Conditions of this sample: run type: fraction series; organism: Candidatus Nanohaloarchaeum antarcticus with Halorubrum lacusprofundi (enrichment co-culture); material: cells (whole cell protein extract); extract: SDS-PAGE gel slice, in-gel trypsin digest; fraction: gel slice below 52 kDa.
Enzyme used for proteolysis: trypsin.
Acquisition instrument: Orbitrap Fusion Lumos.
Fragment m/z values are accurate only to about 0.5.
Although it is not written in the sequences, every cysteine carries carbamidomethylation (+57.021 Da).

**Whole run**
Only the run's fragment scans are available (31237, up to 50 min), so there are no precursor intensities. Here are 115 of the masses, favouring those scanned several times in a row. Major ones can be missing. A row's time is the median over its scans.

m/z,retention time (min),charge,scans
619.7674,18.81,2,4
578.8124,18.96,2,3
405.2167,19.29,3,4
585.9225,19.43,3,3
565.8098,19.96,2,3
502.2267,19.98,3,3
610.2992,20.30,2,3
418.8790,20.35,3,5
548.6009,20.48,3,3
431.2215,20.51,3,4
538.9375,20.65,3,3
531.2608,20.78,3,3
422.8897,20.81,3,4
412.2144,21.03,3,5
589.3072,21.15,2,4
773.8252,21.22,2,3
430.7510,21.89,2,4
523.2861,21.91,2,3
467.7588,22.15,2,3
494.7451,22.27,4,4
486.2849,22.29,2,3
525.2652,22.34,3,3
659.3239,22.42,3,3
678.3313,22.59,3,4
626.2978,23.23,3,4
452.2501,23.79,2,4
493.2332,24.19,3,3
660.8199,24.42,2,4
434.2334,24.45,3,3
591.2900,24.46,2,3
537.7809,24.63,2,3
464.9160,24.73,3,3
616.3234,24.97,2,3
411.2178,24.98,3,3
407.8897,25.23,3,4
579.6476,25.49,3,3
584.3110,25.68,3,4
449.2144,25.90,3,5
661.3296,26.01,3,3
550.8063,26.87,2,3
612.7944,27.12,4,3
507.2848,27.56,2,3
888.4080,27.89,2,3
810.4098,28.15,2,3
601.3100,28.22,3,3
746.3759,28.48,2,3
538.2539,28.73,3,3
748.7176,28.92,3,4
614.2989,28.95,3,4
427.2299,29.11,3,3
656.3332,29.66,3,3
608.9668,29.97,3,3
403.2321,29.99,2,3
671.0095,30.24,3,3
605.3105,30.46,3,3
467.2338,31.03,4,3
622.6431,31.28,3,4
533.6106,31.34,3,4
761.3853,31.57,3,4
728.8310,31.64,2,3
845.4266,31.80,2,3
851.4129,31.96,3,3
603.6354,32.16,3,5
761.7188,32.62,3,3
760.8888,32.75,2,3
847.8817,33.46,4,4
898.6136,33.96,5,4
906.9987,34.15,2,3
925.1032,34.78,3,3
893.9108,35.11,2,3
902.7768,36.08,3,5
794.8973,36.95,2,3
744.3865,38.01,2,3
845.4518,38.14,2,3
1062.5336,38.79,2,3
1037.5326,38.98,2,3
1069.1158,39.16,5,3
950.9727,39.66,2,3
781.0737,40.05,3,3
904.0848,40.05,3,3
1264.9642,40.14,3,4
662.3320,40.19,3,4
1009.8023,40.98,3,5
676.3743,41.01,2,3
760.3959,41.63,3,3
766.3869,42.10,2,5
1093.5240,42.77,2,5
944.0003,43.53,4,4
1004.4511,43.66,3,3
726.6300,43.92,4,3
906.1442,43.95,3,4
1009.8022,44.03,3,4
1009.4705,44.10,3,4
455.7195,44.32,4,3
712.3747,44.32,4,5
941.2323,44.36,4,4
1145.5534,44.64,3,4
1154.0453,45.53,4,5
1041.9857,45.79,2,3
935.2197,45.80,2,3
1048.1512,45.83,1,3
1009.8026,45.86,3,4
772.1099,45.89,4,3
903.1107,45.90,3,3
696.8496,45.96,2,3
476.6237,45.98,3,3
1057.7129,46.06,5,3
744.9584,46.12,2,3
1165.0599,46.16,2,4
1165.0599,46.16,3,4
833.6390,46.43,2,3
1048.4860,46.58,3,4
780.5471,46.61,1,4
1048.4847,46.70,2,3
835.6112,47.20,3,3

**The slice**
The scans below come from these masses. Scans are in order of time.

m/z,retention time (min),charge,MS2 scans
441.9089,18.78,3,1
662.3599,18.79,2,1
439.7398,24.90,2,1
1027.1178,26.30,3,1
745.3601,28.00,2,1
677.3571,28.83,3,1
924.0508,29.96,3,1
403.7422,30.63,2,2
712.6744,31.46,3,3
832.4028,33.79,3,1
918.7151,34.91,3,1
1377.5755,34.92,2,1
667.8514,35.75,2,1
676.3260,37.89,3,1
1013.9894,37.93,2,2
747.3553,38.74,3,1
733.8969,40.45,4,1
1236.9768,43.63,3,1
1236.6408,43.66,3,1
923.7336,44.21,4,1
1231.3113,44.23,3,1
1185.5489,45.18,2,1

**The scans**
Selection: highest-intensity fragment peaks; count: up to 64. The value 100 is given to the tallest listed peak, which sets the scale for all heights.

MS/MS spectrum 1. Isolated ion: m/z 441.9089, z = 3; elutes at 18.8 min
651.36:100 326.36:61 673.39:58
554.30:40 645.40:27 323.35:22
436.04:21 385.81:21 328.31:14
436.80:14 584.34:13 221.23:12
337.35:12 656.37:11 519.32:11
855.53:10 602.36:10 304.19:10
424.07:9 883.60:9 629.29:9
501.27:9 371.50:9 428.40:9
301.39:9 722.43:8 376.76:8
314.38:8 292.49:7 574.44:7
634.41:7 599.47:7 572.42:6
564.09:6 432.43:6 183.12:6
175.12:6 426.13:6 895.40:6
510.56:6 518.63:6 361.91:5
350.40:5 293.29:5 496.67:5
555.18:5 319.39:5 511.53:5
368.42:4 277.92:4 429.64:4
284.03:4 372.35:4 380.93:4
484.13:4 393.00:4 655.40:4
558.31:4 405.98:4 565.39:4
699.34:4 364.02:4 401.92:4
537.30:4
Hits:
1. KRSETAPLHER (0.99)
Assignments: 175.12 [y1]; 221.23 [y3++]; 304.19 [y2]; 326.36 [y5++]; 328.31 [b6-H2O++]; 337.35 [b6++]; 361.91 [y6++]; 376.76 [b7-H2O++]; 385.81 [b7++]; 436.04 [precursor-H2O+++]; 501.27 [b4]; 537.30 [y4-NH3]; 554.30 [y4]; 555.18 [y4 13C]; 584.34 [b5-H2O]; 602.36 [b5]; 651.36 [y5]; 655.40 [b6-H2O]; 656.37 [b6-NH3]; 673.39 [b6]; 722.43 [y6]; 883.60 [b8]

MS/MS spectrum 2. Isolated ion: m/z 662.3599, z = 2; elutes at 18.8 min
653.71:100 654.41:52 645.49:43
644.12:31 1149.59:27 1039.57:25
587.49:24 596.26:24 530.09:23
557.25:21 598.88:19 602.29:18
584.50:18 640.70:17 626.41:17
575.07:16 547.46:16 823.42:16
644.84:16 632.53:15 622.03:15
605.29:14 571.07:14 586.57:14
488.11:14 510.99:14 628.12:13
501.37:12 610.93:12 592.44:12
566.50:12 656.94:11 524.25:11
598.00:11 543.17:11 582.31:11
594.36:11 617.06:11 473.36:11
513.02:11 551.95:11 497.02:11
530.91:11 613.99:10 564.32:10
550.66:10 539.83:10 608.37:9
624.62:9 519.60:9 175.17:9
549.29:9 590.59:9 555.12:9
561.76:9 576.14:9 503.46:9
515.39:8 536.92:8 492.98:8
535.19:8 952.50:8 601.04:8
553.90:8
The same neutral mass as scan 1, at another charge and at about the same time. The peaks in common include scan 1's b4, b5 and y1.
Hits:
1. KRSETAPLHER (0.98)
Assignments: 175.17 [y1]; 473.36 [a4]; 501.37 [b4]; 602.29 [b5]; 653.71 [precursor-H2O++]; 823.42 [y7]; 952.50 [y8]; 1039.57 [y9]; 1149.59 [b10]

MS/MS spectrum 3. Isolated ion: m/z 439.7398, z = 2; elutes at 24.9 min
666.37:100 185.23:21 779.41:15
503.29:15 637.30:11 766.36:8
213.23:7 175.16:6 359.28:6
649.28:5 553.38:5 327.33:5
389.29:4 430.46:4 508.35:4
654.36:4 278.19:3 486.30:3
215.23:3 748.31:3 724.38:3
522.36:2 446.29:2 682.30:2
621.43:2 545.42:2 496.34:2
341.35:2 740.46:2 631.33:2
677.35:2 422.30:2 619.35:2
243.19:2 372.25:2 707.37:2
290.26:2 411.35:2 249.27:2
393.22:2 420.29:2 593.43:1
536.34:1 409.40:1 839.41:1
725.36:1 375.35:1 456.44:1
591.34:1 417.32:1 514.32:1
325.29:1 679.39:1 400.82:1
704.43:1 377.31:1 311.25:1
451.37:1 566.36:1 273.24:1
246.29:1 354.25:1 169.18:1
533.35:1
Hits:
1. VIYNVDR (0.98)
Assignments: 175.16 [y1]; 185.23 [a2]; 213.23 [b2]; 389.29 [y3]; 486.30 [y4-NH3]; 503.29 [y4]; 649.28 [y5-NH3]; 666.37 [y5]; 779.41 [y6]

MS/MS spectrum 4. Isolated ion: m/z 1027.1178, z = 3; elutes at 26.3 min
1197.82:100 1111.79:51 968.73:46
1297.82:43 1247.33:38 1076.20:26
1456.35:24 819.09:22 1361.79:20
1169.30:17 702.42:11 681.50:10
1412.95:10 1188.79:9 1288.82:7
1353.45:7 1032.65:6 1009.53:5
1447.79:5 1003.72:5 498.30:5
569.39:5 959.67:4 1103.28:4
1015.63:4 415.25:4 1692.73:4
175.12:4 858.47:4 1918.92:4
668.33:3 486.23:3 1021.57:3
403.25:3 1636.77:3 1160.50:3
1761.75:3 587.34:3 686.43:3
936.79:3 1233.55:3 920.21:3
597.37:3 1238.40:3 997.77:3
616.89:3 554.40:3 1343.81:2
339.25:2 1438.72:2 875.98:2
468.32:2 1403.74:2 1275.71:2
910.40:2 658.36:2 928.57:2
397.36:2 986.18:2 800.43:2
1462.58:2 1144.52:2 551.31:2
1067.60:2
Hits:
1. APSTETVGDASQPSDCDEATRSDAVEIDR (0.99)
Assignments: 175.12 [y1]; 339.25 [b4-H2O]; 403.25 [y3]; 468.32 [b5-H2O]; 486.23 [b5]; 569.39 [b6-H2O]; 587.34 [b6]; 616.89 [y11++]; 658.36 [a7]; 668.33 [b7-H2O]; 681.50 [y12++]; 686.43 [b7]; 702.42 [y6]; 819.09 [y14++]; 858.47 [b9]; 920.21 [y16++]; 968.73 [y17++]; 1003.72 [y28+++]; 1032.65 [y18++]; 1076.20 [y19++]; 1111.79 [y20++]; 1144.52 [b12]; 1169.30 [y21++]; 1188.79 [y22-H2O++]; 1197.82 [y22++]; 1247.33 [y23++]; 1297.82 [y24++]; 1361.79 [y12]; 1403.74 [y26-H2O++]; 1412.95 [y26++]; 1456.35 [y27++]; 1636.77 [y14]

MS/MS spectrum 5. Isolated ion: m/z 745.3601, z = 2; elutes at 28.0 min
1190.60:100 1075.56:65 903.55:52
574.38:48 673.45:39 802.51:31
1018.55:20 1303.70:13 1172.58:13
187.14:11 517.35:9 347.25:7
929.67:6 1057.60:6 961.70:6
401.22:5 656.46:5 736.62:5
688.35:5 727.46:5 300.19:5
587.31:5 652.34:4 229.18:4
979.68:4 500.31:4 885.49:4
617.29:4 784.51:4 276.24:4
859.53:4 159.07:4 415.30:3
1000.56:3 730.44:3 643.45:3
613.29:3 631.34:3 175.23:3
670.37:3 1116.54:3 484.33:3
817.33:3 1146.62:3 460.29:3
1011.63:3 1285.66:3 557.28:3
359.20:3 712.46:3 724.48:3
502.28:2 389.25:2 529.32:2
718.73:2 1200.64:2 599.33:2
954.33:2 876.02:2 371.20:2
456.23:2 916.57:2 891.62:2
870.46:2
Hits:
1. GEIDGDTEVGGLATR (0.99)
Assignments: 159.07 [a2]; 175.23 [y1]; 187.14 [b2]; 276.24 [y2]; 300.19 [b3]; 347.25 [y3]; 415.30 [b4]; 460.29 [y4]; 500.31 [y5-NH3]; 517.35 [y5]; 557.28 [y6-NH3]; 574.38 [y6]; 587.31 [b6]; 652.34 [y13++]; 656.46 [y7-NH3]; 670.37 [b7-H2O]; 673.45 [y7]; 688.35 [b7]; 784.51 [y8-H2O]; 802.51 [y8]; 817.33 [b8]; 885.49 [y9-H2O]; 903.55 [y9]; 916.57 [b9]; 1000.56 [y10-H2O]; 1018.55 [y10]; 1057.60 [y11-H2O]; 1075.56 [y11]; 1172.58 [y12-H2O]; 1190.60 [y12]; 1285.66 [y13-H2O]; 1303.70 [y13]

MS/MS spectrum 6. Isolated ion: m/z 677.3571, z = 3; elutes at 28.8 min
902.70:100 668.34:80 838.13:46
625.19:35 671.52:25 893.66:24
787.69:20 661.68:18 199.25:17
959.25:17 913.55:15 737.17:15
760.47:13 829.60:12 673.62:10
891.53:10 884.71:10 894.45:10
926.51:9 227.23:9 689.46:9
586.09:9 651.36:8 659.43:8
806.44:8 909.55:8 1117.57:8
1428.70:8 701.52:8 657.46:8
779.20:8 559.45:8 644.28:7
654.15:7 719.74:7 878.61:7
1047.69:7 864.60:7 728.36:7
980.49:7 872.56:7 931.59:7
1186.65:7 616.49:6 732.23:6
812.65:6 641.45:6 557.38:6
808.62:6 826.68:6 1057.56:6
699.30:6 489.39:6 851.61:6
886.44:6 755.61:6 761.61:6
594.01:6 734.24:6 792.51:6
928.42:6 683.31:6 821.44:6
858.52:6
Hits:
1. LLETTARQPEMAAELQTK (0.99)
Assignments: 199.25 [a2]; 227.23 [b2]; 489.39 [y4]; 559.45 [y10++]; 689.46 [y6]; 701.52 [y12++]; 737.17 [y13++]; 760.47 [y7]; 761.61 [y7 13C]; 787.69 [y14++]; 838.13 [y15++]; 891.53 [y8]; 893.66 [y16-H2O++]; 902.70 [y16++]; 913.55 [b8]; 959.25 [y17++]; 1117.57 [y10]

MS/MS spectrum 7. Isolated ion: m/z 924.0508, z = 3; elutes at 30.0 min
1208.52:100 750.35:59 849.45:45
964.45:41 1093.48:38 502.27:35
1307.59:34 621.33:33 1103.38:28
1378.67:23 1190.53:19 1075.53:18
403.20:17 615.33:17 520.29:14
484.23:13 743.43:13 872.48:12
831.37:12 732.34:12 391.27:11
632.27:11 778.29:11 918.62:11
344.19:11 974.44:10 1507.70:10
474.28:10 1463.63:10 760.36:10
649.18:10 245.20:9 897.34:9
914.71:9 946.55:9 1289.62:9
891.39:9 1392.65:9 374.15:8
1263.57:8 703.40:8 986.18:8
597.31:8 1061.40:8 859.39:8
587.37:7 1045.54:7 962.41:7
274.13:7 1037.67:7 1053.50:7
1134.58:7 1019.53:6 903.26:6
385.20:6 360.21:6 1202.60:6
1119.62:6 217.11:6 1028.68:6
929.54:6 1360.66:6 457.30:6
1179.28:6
Hits:
1. SADEVIQEM(+15.99)DEEAVDEDVETERES (0.99)
Assignments: 217.11 [y2-H2O]; 274.13 [b3]; 374.15 [y3-NH3]; 385.20 [b4-H2O]; 391.27 [y3]; 403.20 [b4]; 474.28 [a5]; 484.23 [b5-H2O]; 502.27 [b5]; 520.29 [y4]; 587.37 [a6]; 597.31 [b6-H2O]; 615.33 [b6]; 621.33 [y5]; 632.27 [b11++]; 732.34 [b13++ or y6-H2O]; 743.43 [b7]; 750.35 [y6]; 849.45 [y7]; 872.48 [b8]; 946.55 [y8-H2O]; 964.45 [y8]; 1019.53 [b9]; 1075.53 [b19++ or y9-H2O]; 1093.48 [y9]; 1134.58 [b10]; 1190.53 [b21++ or y10-H2O]; 1208.52 [y10]; 1263.57 [b11]; 1289.62 [y11-H2O]; 1307.59 [y11]; 1360.66 [y12-H2O]; 1378.67 [y12]; 1392.65 [b12]; 1463.63 [b13]; 1507.70 [y13]

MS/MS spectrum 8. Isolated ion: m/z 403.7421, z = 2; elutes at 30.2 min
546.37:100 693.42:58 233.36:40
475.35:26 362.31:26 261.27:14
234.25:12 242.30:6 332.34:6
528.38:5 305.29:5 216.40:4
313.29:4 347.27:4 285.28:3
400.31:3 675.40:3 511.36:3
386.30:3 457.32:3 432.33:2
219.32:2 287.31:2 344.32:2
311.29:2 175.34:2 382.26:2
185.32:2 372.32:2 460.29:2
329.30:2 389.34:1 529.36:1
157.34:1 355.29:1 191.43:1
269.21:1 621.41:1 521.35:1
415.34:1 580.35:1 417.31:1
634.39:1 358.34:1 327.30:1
Hits:
1. LFALGASK (0.99)
Assignments: 233.36 [a2]; 234.25 [y2]; 261.27 [b2]; 287.31 [y3-H2O]; 305.29 [y3]; 332.34 [b3]; 344.32 [y4-H2O]; 347.27 [y7++]; 362.31 [y4]; 457.32 [y5-H2O]; 475.35 [y5]; 528.38 [y6-H2O]; 546.37 [y6]; 675.40 [y7-H2O]; 693.42 [y7]

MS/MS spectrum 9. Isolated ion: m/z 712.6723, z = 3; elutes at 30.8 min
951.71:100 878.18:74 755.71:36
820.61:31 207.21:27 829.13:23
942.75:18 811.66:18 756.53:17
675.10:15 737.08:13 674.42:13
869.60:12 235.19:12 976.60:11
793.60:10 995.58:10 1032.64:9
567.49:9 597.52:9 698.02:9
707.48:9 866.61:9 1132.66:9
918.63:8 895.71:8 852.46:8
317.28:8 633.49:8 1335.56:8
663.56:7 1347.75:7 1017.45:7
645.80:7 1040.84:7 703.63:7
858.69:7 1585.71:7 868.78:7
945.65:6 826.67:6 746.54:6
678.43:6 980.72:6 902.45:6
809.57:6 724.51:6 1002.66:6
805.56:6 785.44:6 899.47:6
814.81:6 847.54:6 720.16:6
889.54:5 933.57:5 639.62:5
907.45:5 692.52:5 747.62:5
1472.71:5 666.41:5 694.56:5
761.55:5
Hits:
1. AYFDEYGGTHEDLAHIAVK (0.99)
Assignments: 207.21 [a2]; 235.19 [b2]; 317.28 [y3]; 567.49 [y5]; 645.80 [y12++]; 674.42 [y13++]; 755.71 [y14++]; 785.44 [b14++]; 811.66 [y15-H2O++]; 820.61 [y15++]; 866.61 [y8]; 878.18 [y16++]; 942.75 [y17-H2O++]; 951.71 [y17++]; 995.58 [y9]; 1132.66 [y10]; 1347.75 [y13]

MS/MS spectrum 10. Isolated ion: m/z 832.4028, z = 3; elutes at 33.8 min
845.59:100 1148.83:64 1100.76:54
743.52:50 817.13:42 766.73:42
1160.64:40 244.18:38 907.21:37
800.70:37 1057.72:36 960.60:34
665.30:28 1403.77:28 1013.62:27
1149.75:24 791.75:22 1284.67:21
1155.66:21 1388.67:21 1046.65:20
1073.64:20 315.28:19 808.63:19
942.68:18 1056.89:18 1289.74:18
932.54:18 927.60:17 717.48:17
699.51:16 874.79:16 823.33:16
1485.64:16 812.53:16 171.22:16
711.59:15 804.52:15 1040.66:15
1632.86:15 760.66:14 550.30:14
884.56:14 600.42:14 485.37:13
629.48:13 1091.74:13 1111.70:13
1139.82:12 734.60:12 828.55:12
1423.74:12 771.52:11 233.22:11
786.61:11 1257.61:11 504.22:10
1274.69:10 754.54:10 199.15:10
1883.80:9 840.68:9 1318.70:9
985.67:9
Hits:
1. VVPSSYDDPNHEDLDIVDAVAPK (0.99)
Assignments: 171.22 [a2]; 199.15 [b2]; 244.18 [y2]; 315.28 [y3]; 485.37 [y5]; 600.42 [y6]; 699.51 [y7]; 711.59 [y13++]; 766.73 [y21+++]; 812.53 [y8]; 817.13 [y15++]; 874.79 [y16++]; 927.60 [y9]; 960.60 [b9]; 1013.62 [y18++]; 1040.66 [y10]; 1056.89 [y19++]; 1100.76 [y20++]; 1148.83 [y21++]; 1155.66 [y11]; 1284.67 [y12]; 1403.77 [y13-H2O]; 1632.86 [y15]

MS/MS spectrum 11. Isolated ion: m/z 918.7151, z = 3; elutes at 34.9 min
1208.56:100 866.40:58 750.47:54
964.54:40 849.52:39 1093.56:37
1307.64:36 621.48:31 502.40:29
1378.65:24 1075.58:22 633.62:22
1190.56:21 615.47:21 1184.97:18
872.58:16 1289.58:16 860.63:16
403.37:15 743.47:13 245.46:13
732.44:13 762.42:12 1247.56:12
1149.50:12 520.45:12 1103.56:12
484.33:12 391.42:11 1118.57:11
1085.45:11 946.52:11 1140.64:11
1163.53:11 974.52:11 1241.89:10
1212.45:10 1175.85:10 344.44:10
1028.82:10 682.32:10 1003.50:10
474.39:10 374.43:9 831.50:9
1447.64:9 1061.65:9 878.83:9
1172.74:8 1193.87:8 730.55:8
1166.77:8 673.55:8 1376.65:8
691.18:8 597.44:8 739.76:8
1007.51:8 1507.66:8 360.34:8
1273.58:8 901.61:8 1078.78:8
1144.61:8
Compared with scan 7, the neutral mass is about 16.01 Da lighter. The peaks in common include scan 7's y6, y7, y8, y9, y10, y11, y12 and y13. Moved by the same mass: scan 7's b10 to 1118.57, b11 to 1247.56, b12 to 1376.65, b13 to 1447.64.
Hits:
1. SADEVIQEMDEEAVDEDVETERES (0.99)
Assignments: 391.42 [y3]; 403.37 [b4]; 484.33 [b5-H2O]; 520.45 [y4]; 597.44 [b6-H2O]; 615.47 [b6]; 621.48 [y5]; 732.44 [y6-H2O]; 743.47 [b7]; 750.47 [y6]; 831.50 [b15++ or y7-H2O]; 849.52 [y7]; 872.58 [b8]; 946.52 [y8-H2O]; 964.54 [y8]; 1061.65 [y18-H2O++]; 1075.58 [y9-H2O]; 1093.56 [y9]; 1118.57 [b10]; 1190.56 [y10-H2O]; 1208.56 [y10]; 1247.56 [b11]; 1289.58 [y11-H2O or y22-H2O++]; 1307.64 [y11]; 1376.65 [b12]; 1378.65 [y12]; 1447.64 [b13]; 1507.66 [y13]

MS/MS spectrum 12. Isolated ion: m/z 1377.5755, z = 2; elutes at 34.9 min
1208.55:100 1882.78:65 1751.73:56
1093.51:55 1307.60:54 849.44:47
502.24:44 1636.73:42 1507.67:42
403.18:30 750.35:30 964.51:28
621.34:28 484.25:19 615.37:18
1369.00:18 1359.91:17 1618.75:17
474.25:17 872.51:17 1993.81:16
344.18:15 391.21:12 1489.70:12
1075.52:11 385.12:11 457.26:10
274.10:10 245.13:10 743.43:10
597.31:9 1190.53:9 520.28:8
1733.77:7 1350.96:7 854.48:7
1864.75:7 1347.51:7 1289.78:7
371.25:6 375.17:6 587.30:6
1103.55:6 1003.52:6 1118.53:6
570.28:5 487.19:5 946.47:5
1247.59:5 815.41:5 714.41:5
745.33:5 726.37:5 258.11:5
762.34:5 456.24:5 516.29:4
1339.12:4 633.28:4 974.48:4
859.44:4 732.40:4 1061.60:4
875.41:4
The same neutral mass as scan 11, in a different charge state and at about the same time. The peaks in common include that scan's y5, y6, y7, y8, y9, y10, y11 and y13.
Hits:
1. SADEVIQEMDEEAVDEDVETERES (0.99)
Assignments: 274.10 [b3]; 375.17 [a4]; 385.12 [b4-H2O]; 391.21 [y3]; 403.18 [b4]; 474.25 [a5]; 484.25 [b5-H2O]; 502.24 [b5]; 520.28 [y4]; 587.30 [a6]; 597.31 [b6-H2O]; 615.37 [b6]; 621.34 [y5]; 726.37 [b7-NH3]; 732.40 [y6-H2O]; 743.43 [b7]; 745.33 [y13-H2O++]; 750.35 [y6]; 849.44 [y7]; 854.48 [b8-H2O]; 872.51 [b8]; 946.47 [y8-H2O]; 964.51 [y8]; 1003.52 [b9]; 1061.60 [y18-H2O++]; 1075.52 [y9-H2O]; 1093.51 [y9]; 1118.53 [b10]; 1190.53 [y10-H2O]; 1208.55 [y10]; 1247.59 [b11]; 1307.60 [y11]; 1489.70 [y13-H2O]; 1507.67 [y13]; 1618.75 [y14-H2O]; 1636.73 [y14]; 1733.77 [y15-H2O]; 1751.73 [y15]; 1864.75 [y16-H2O]; 1882.78 [y16]; 1993.81 [y17-H2O]

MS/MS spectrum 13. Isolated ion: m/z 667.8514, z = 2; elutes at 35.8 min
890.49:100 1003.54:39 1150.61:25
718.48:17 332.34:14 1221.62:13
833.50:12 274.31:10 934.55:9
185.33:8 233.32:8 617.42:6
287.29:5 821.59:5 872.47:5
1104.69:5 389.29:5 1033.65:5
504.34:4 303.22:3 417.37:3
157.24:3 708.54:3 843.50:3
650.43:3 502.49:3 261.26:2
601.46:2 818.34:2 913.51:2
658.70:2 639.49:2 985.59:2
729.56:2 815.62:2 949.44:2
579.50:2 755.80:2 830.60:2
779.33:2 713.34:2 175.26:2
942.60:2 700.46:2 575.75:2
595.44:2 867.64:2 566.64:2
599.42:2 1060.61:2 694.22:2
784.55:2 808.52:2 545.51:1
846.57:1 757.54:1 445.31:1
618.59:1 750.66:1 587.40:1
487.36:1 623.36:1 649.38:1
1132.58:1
Hits:
1. IAFIGDTLDDVR (0.99)
Assignments: 175.26 [y1]; 185.33 [b2]; 274.31 [y2]; 332.34 [b3]; 389.29 [y3]; 504.34 [y4]; 718.48 [y6 or b7]; 833.50 [y7]; 872.47 [y8-H2O]; 890.49 [y8]; 985.59 [y9-H2O]; 1003.54 [y9]; 1033.65 [a10]; 1150.61 [y10]; 1221.62 [y11]

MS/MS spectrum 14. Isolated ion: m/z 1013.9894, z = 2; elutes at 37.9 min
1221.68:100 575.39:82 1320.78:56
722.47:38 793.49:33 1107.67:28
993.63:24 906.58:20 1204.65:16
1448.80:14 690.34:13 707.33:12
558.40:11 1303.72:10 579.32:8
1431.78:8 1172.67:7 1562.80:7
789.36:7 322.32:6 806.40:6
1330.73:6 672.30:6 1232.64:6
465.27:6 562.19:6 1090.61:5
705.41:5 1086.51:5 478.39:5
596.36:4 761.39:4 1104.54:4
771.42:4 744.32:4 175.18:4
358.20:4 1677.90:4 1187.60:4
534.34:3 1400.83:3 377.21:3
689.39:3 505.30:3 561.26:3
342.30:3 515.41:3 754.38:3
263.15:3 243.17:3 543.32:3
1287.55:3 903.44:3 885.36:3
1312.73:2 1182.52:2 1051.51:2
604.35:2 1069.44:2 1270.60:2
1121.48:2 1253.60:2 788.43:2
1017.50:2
Hits:
1. SDFDNQVNNSLAFPGVFR (0.99)
Assignments: 465.27 [b4]; 478.39 [y4]; 558.40 [y5-NH3]; 561.26 [b5-H2O]; 562.19 [b5-NH3]; 575.39 [y5]; 579.32 [b5]; 689.39 [b6-H2O]; 690.34 [b6-NH3]; 705.41 [y6-NH3]; 707.33 [b6]; 722.47 [y6]; 788.43 [b7-H2O]; 789.36 [b7-NH3]; 793.49 [y7]; 806.40 [b7]; 903.44 [b8-NH3]; 906.58 [y8]; 993.63 [y9]; 1017.50 [b9-NH3]; 1090.61 [y10-NH3]; 1104.54 [b10-NH3]; 1107.67 [y10]; 1121.48 [b10]; 1204.65 [y11-NH3]; 1221.68 [y11]; 1287.55 [b12-H2O]; 1303.72 [y12-NH3]; 1320.78 [y12]; 1431.78 [y13-NH3]; 1448.80 [y13]; 1562.80 [y14]; 1677.90 [y15]

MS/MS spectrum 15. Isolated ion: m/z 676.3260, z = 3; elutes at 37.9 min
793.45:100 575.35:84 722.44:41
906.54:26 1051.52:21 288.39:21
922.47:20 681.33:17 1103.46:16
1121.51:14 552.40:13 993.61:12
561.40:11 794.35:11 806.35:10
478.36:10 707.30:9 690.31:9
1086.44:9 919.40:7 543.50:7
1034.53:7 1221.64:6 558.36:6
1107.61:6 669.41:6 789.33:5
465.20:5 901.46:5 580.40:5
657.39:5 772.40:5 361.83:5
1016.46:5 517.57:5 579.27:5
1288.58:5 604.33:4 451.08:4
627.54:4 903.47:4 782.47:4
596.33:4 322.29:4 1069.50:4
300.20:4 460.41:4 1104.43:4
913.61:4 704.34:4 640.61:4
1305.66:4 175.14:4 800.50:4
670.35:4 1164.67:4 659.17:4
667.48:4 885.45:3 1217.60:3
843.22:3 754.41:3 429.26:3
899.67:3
Same neutral mass as scan 14, in a different charge state and at about the same time. The peaks in common include that scan's y4, y5, y6, y7, y8, y9, y10 and y11.
Hits:
1. SDFDNQVNNSLAFPGVFR (0.99)
Assignments: 288.39 [y5++]; 322.29 [y2]; 361.83 [y6++]; 465.20 [b4]; 478.36 [y4]; 552.40 [b10-H2O++]; 558.36 [y5-NH3]; 561.40 [b10++]; 575.35 [y5]; 579.27 [b5]; 690.31 [b6-NH3]; 707.30 [b6]; 722.44 [y6]; 789.33 [b7-NH3]; 793.45 [y7]; 794.35 [y7 13C]; 806.35 [b7]; 906.54 [y8]; 993.61 [y9]; 1016.46 [b9-H2O]; 1034.53 [b9]; 1103.46 [b10-H2O]; 1107.61 [y10]; 1121.51 [b10]; 1221.64 [y11]; 1288.58 [b12-NH3]; 1305.66 [b12]

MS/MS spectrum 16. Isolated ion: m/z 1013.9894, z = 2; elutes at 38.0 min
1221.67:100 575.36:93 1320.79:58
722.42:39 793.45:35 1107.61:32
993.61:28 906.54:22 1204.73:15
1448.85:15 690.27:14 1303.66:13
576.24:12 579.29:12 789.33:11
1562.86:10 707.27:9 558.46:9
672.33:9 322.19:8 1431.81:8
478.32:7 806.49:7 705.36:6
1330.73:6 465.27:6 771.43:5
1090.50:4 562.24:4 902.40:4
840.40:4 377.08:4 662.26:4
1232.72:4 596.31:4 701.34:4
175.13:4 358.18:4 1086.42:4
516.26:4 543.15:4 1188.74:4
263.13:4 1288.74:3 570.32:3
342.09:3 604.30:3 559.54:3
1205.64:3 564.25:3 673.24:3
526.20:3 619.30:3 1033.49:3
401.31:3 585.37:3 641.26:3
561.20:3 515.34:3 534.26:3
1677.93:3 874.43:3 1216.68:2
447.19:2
Same precursor as scan 14 and at about the same time. The peaks in common include that scan's y8, y9, y10, y11, y12, y13, y14 and y15.
Hits:
1. SDFDNQVNNSLAFPGVFR (0.99)
Assignments: 322.19 [y2 or a3]; 447.19 [b4-H2O]; 465.27 [b4]; 478.32 [y4]; 558.46 [y5-NH3]; 559.54 [y5-NH3 13C]; 561.20 [b5-H2O]; 562.24 [b5-NH3]; 575.36 [y5]; 576.24 [y5 13C]; 579.29 [b5]; 690.27 [b6-NH3]; 705.36 [y6-NH3]; 707.27 [b6]; 722.42 [y6]; 789.33 [b7-NH3]; 793.45 [y7]; 806.49 [b7]; 902.40 [b8-H2O]; 906.54 [y8]; 993.61 [y9]; 1090.50 [y10-NH3]; 1107.61 [y10]; 1204.73 [y11-NH3]; 1205.64 [y11-NH3 13C]; 1216.68 [b11-H2O]; 1221.67 [y11]; 1303.66 [y12-NH3]; 1320.79 [y12]; 1431.81 [y13-NH3]; 1448.85 [y13]; 1562.86 [y14]; 1677.93 [y15]

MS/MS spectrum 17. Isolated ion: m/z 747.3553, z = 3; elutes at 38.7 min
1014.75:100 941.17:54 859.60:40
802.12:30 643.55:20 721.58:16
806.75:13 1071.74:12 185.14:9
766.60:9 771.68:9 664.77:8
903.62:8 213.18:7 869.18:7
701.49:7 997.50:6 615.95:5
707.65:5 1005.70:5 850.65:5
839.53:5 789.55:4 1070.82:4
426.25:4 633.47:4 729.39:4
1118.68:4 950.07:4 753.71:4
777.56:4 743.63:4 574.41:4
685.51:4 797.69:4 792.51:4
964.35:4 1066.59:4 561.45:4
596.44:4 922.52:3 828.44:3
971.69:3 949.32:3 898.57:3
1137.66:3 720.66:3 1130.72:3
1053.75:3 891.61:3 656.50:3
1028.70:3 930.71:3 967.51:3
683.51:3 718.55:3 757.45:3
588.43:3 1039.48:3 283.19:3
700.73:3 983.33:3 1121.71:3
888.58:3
Hits:
1. VLFYDAMDMTFESVPYRR (0.99)
Assignments: 185.14 [a2]; 213.18 [b2]; 643.55 [y10++]; 766.60 [y12++]; 777.56 [y6]; 802.12 [y13++]; 859.60 [y14++]; 941.17 [y15++]; 1014.75 [y16++]

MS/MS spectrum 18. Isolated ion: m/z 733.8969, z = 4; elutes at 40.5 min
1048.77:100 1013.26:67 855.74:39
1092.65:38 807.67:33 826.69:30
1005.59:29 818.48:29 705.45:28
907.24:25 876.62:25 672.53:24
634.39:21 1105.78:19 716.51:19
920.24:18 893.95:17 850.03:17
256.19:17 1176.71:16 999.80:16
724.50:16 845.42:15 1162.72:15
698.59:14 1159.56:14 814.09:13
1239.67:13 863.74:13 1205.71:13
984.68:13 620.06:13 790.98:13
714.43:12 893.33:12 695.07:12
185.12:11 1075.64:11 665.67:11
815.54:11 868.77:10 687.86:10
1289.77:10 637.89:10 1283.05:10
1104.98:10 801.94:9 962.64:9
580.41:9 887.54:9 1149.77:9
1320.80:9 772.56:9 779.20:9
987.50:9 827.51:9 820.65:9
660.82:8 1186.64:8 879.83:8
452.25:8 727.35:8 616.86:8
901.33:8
Hits:
1. VGVLSGPNLAGELVAHELTASVIASEDRK (0.99)
Assignments: 256.19 [b3]; 634.39 [y5]; 705.45 [y6]; 724.50 [b8]; 807.67 [y23+++]; 818.48 [y7]; 855.74 [y25+++]; 863.74 [y16++]; 920.24 [y17++]; 984.68 [y18++]; 999.80 [b21-H2O++]; 1013.26 [y19++]; 1048.77 [y20++]; 1075.64 [y10]; 1176.71 [y11]; 1283.05 [y25++]; 1289.77 [y12]

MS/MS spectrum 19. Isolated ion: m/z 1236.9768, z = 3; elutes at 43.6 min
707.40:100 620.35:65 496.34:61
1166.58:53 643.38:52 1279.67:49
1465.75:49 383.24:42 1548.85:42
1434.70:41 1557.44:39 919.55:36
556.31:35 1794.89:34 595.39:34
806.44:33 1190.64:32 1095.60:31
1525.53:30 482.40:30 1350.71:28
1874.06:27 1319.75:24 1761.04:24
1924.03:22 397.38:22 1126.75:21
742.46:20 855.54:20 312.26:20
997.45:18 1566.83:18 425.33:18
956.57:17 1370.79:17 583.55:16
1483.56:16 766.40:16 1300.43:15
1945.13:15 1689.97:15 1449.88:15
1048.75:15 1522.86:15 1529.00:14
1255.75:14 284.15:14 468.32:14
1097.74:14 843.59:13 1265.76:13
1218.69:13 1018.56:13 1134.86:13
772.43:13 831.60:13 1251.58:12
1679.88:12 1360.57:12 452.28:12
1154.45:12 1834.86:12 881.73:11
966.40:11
Hits:
1. VIVLAVPPYHVGDTVEAIADTLDEGDVLVSPATGM(+15.99)K selected as M+1 (0.99)
Assignments: 312.26 [b3]; 397.38 [a4]; 425.33 [b4]; 452.28 [y4]; 496.34 [b5]; 595.39 [b6]; 620.35 [y6]; 707.40 [y7]; 806.44 [y8]; 919.55 [y9]; 1018.56 [y10]; 1095.60 [y32+++]; 1190.64 [y12]; 1251.58 [y25-H2O++]; 1319.75 [y13]; 1434.70 [y14]; 1557.44 [y30++]; 1689.97 [b16]; 1761.04 [b17]; 1834.86 [y18]; 1874.06 [b18]; 1945.13 [b19]

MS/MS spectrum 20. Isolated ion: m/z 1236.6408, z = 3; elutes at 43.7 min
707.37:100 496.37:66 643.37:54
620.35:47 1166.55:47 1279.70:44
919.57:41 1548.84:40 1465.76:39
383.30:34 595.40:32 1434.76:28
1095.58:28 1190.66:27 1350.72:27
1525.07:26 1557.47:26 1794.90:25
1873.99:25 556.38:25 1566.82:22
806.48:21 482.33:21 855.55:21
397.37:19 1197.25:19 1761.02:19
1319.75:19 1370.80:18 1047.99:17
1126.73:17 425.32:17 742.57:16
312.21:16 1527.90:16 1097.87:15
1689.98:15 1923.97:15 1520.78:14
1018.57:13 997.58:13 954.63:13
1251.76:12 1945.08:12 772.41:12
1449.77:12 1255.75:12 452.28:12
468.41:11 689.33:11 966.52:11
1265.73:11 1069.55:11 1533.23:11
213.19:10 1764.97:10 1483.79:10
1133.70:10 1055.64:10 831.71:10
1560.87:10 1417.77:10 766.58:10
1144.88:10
Hits:
1. VIVLAVPPYHVGDTVEAIADTLDEGDVLVSPATGM(+15.99)K (0.99)
Assignments: 213.19 [b2]; 312.21 [b3]; 397.37 [a4]; 425.32 [b4]; 452.28 [y4]; 468.41 [a5]; 496.37 [b5]; 595.40 [b6]; 620.35 [y6]; 689.33 [y7-H2O]; 707.37 [y7]; 806.48 [y8]; 919.57 [y9]; 1018.57 [y10]; 1095.58 [y32+++]; 1133.70 [y11]; 1190.66 [y12]; 1251.76 [y25-H2O++]; 1319.75 [y13]; 1417.77 [y14-NH3]; 1434.76 [y14]; 1557.47 [y30++]; 1560.87 [b15]; 1689.98 [b16]; 1761.02 [b17]; 1873.99 [b18]; 1945.08 [b19]

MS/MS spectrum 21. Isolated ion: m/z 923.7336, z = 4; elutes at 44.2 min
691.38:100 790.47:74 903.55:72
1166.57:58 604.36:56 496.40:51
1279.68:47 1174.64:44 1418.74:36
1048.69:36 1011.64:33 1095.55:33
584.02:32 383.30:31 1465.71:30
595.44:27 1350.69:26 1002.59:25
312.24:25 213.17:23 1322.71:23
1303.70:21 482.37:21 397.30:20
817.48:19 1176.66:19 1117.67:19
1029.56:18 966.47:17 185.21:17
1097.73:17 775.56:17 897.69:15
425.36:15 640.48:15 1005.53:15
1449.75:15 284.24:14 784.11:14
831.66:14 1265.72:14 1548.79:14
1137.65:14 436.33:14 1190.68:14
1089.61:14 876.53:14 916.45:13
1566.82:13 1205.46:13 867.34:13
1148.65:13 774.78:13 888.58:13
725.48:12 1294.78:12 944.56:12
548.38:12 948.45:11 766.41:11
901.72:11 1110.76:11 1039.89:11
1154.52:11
Compared with scan 20, the neutral mass is about 16.00 Da lighter. The peaks in common include scan 20's b2, b3, b4, b5 and b6. Shifted by that mass: that scan's y4 to 436.33, y6 to 604.36, y7 to 691.38, y8 to 790.47, y9 to 903.55.
Hits:
1. VIVLAVPPYHVGDTVEAIADTLDEGDVLVSPATGMK (0.99)
Assignments: 185.21 [a2]; 213.17 [b2]; 284.24 [a3]; 312.24 [b3]; 425.36 [b4]; 436.33 [y4]; 496.40 [b5]; 595.44 [b6]; 604.36 [y6]; 691.38 [y7]; 766.41 [y15++]; 790.47 [y8]; 903.55 [y9]; 966.47 [y19++]; 1002.59 [y10]; 1089.61 [b10]; 1117.67 [y11]; 1137.65 [b22++]; 1166.57 [y23++]; 1174.64 [y12]; 1303.70 [y13]; 1418.74 [y14]

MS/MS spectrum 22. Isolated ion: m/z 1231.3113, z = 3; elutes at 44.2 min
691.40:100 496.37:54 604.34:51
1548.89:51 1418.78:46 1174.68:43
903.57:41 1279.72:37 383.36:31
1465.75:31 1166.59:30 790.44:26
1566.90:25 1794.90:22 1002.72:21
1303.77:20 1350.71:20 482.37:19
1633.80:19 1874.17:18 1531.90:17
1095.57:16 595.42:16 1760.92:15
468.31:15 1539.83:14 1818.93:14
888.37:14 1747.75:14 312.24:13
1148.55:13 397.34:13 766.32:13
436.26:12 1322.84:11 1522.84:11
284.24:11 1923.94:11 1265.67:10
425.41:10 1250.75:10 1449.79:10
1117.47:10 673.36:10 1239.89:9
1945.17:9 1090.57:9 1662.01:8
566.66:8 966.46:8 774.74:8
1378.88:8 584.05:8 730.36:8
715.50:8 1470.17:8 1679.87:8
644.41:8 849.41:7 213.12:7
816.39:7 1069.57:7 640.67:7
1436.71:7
Same neutral mass as scan 21, at another charge and at about the same time. Recurring here: scan 21's y8, y9, y10, y12, y13, y14, y19++ and y23++.
Hits:
1. VIVLAVPPYHVGDTVEAIADTLDEGDVLVSPATGMK (0.99)
Assignments: 213.12 [b2]; 284.24 [a3]; 312.24 [b3]; 397.34 [a4]; 425.41 [b4]; 436.26 [y4]; 496.37 [b5]; 595.42 [b6]; 604.34 [y6]; 673.36 [y7-H2O]; 691.40 [y7]; 790.44 [y8]; 903.57 [y9]; 966.46 [y19++]; 1002.72 [y10]; 1166.59 [y23++]; 1174.68 [y12]; 1250.75 [b24-H2O++]; 1303.77 [y13]; 1418.78 [y14]; 1531.90 [y15]; 1662.01 [a16]; 1679.87 [b33++]; 1760.92 [b17]; 1818.93 [y18]; 1874.17 [b18]; 1945.17 [b19]

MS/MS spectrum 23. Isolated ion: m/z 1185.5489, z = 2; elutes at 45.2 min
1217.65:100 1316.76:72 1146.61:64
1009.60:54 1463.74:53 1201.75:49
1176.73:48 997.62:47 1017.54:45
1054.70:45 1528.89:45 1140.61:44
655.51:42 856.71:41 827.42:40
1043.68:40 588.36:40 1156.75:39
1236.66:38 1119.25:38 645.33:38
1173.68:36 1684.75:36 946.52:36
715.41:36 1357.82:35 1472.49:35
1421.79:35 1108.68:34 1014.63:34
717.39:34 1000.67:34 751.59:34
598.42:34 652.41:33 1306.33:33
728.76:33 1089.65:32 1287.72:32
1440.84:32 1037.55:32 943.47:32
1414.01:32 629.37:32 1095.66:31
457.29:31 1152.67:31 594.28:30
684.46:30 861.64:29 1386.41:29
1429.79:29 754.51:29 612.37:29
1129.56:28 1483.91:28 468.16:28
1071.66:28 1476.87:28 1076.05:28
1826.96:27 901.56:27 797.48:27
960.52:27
Hits:
1. DLADETDFFVAEANLMQDIGR (0.99)
Assignments: 588.36 [y5]; 645.33 [b6]; 946.52 [y8]; 1017.54 [y9]; 1071.66 [y19++]; 1129.56 [y10-NH3]; 1146.61 [y10]; 1176.73 [precursor-H2O++]; 1217.65 [y11]; 1316.76 [y12]; 1463.74 [y13]; 1826.96 [y16]

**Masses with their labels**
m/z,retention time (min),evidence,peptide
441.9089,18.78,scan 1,KRSETAPLHER
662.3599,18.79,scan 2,KRSETAPLHER
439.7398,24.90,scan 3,VIYNVDR
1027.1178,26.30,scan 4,APSTETVGDASQPSDCDEATRSDAVEIDR
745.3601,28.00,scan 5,GEIDGDTEVGGLATR
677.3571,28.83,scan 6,LLETTARQPEMAAELQTK
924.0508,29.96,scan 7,SADEVIQEM(+15.99)DEEAVDEDVETERES
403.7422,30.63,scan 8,LFALGASK
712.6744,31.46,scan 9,AYFDEYGGTHEDLAHIAVK
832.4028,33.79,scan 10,VVPSSYDDPNHEDLDIVDAVAPK
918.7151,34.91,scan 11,SADEVIQEMDEEAVDEDVETERES
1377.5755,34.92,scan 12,SADEVIQEMDEEAVDEDVETERES
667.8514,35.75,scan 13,IAFIGDTLDDVR
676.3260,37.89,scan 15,SDFDNQVNNSLAFPGVFR
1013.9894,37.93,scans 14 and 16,SDFDNQVNNSLAFPGVFR
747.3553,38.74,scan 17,VLFYDAMDMTFESVPYRR
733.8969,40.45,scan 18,VGVLSGPNLAGELVAHELTASVIASEDRK
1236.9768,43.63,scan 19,VIVLAVPPYHVGDTVEAIADTLDEGDVLVSPATGM(+15.99)K selected as M+1
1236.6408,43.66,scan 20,VIVLAVPPYHVGDTVEAIADTLDEGDVLVSPATGM(+15.99)K
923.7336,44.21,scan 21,VIVLAVPPYHVGDTVEAIADTLDEGDVLVSPATGMK
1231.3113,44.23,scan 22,VIVLAVPPYHVGDTVEAIADTLDEGDVLVSPATGMK
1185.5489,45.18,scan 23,DLADETDFFVAEANLMQDIGR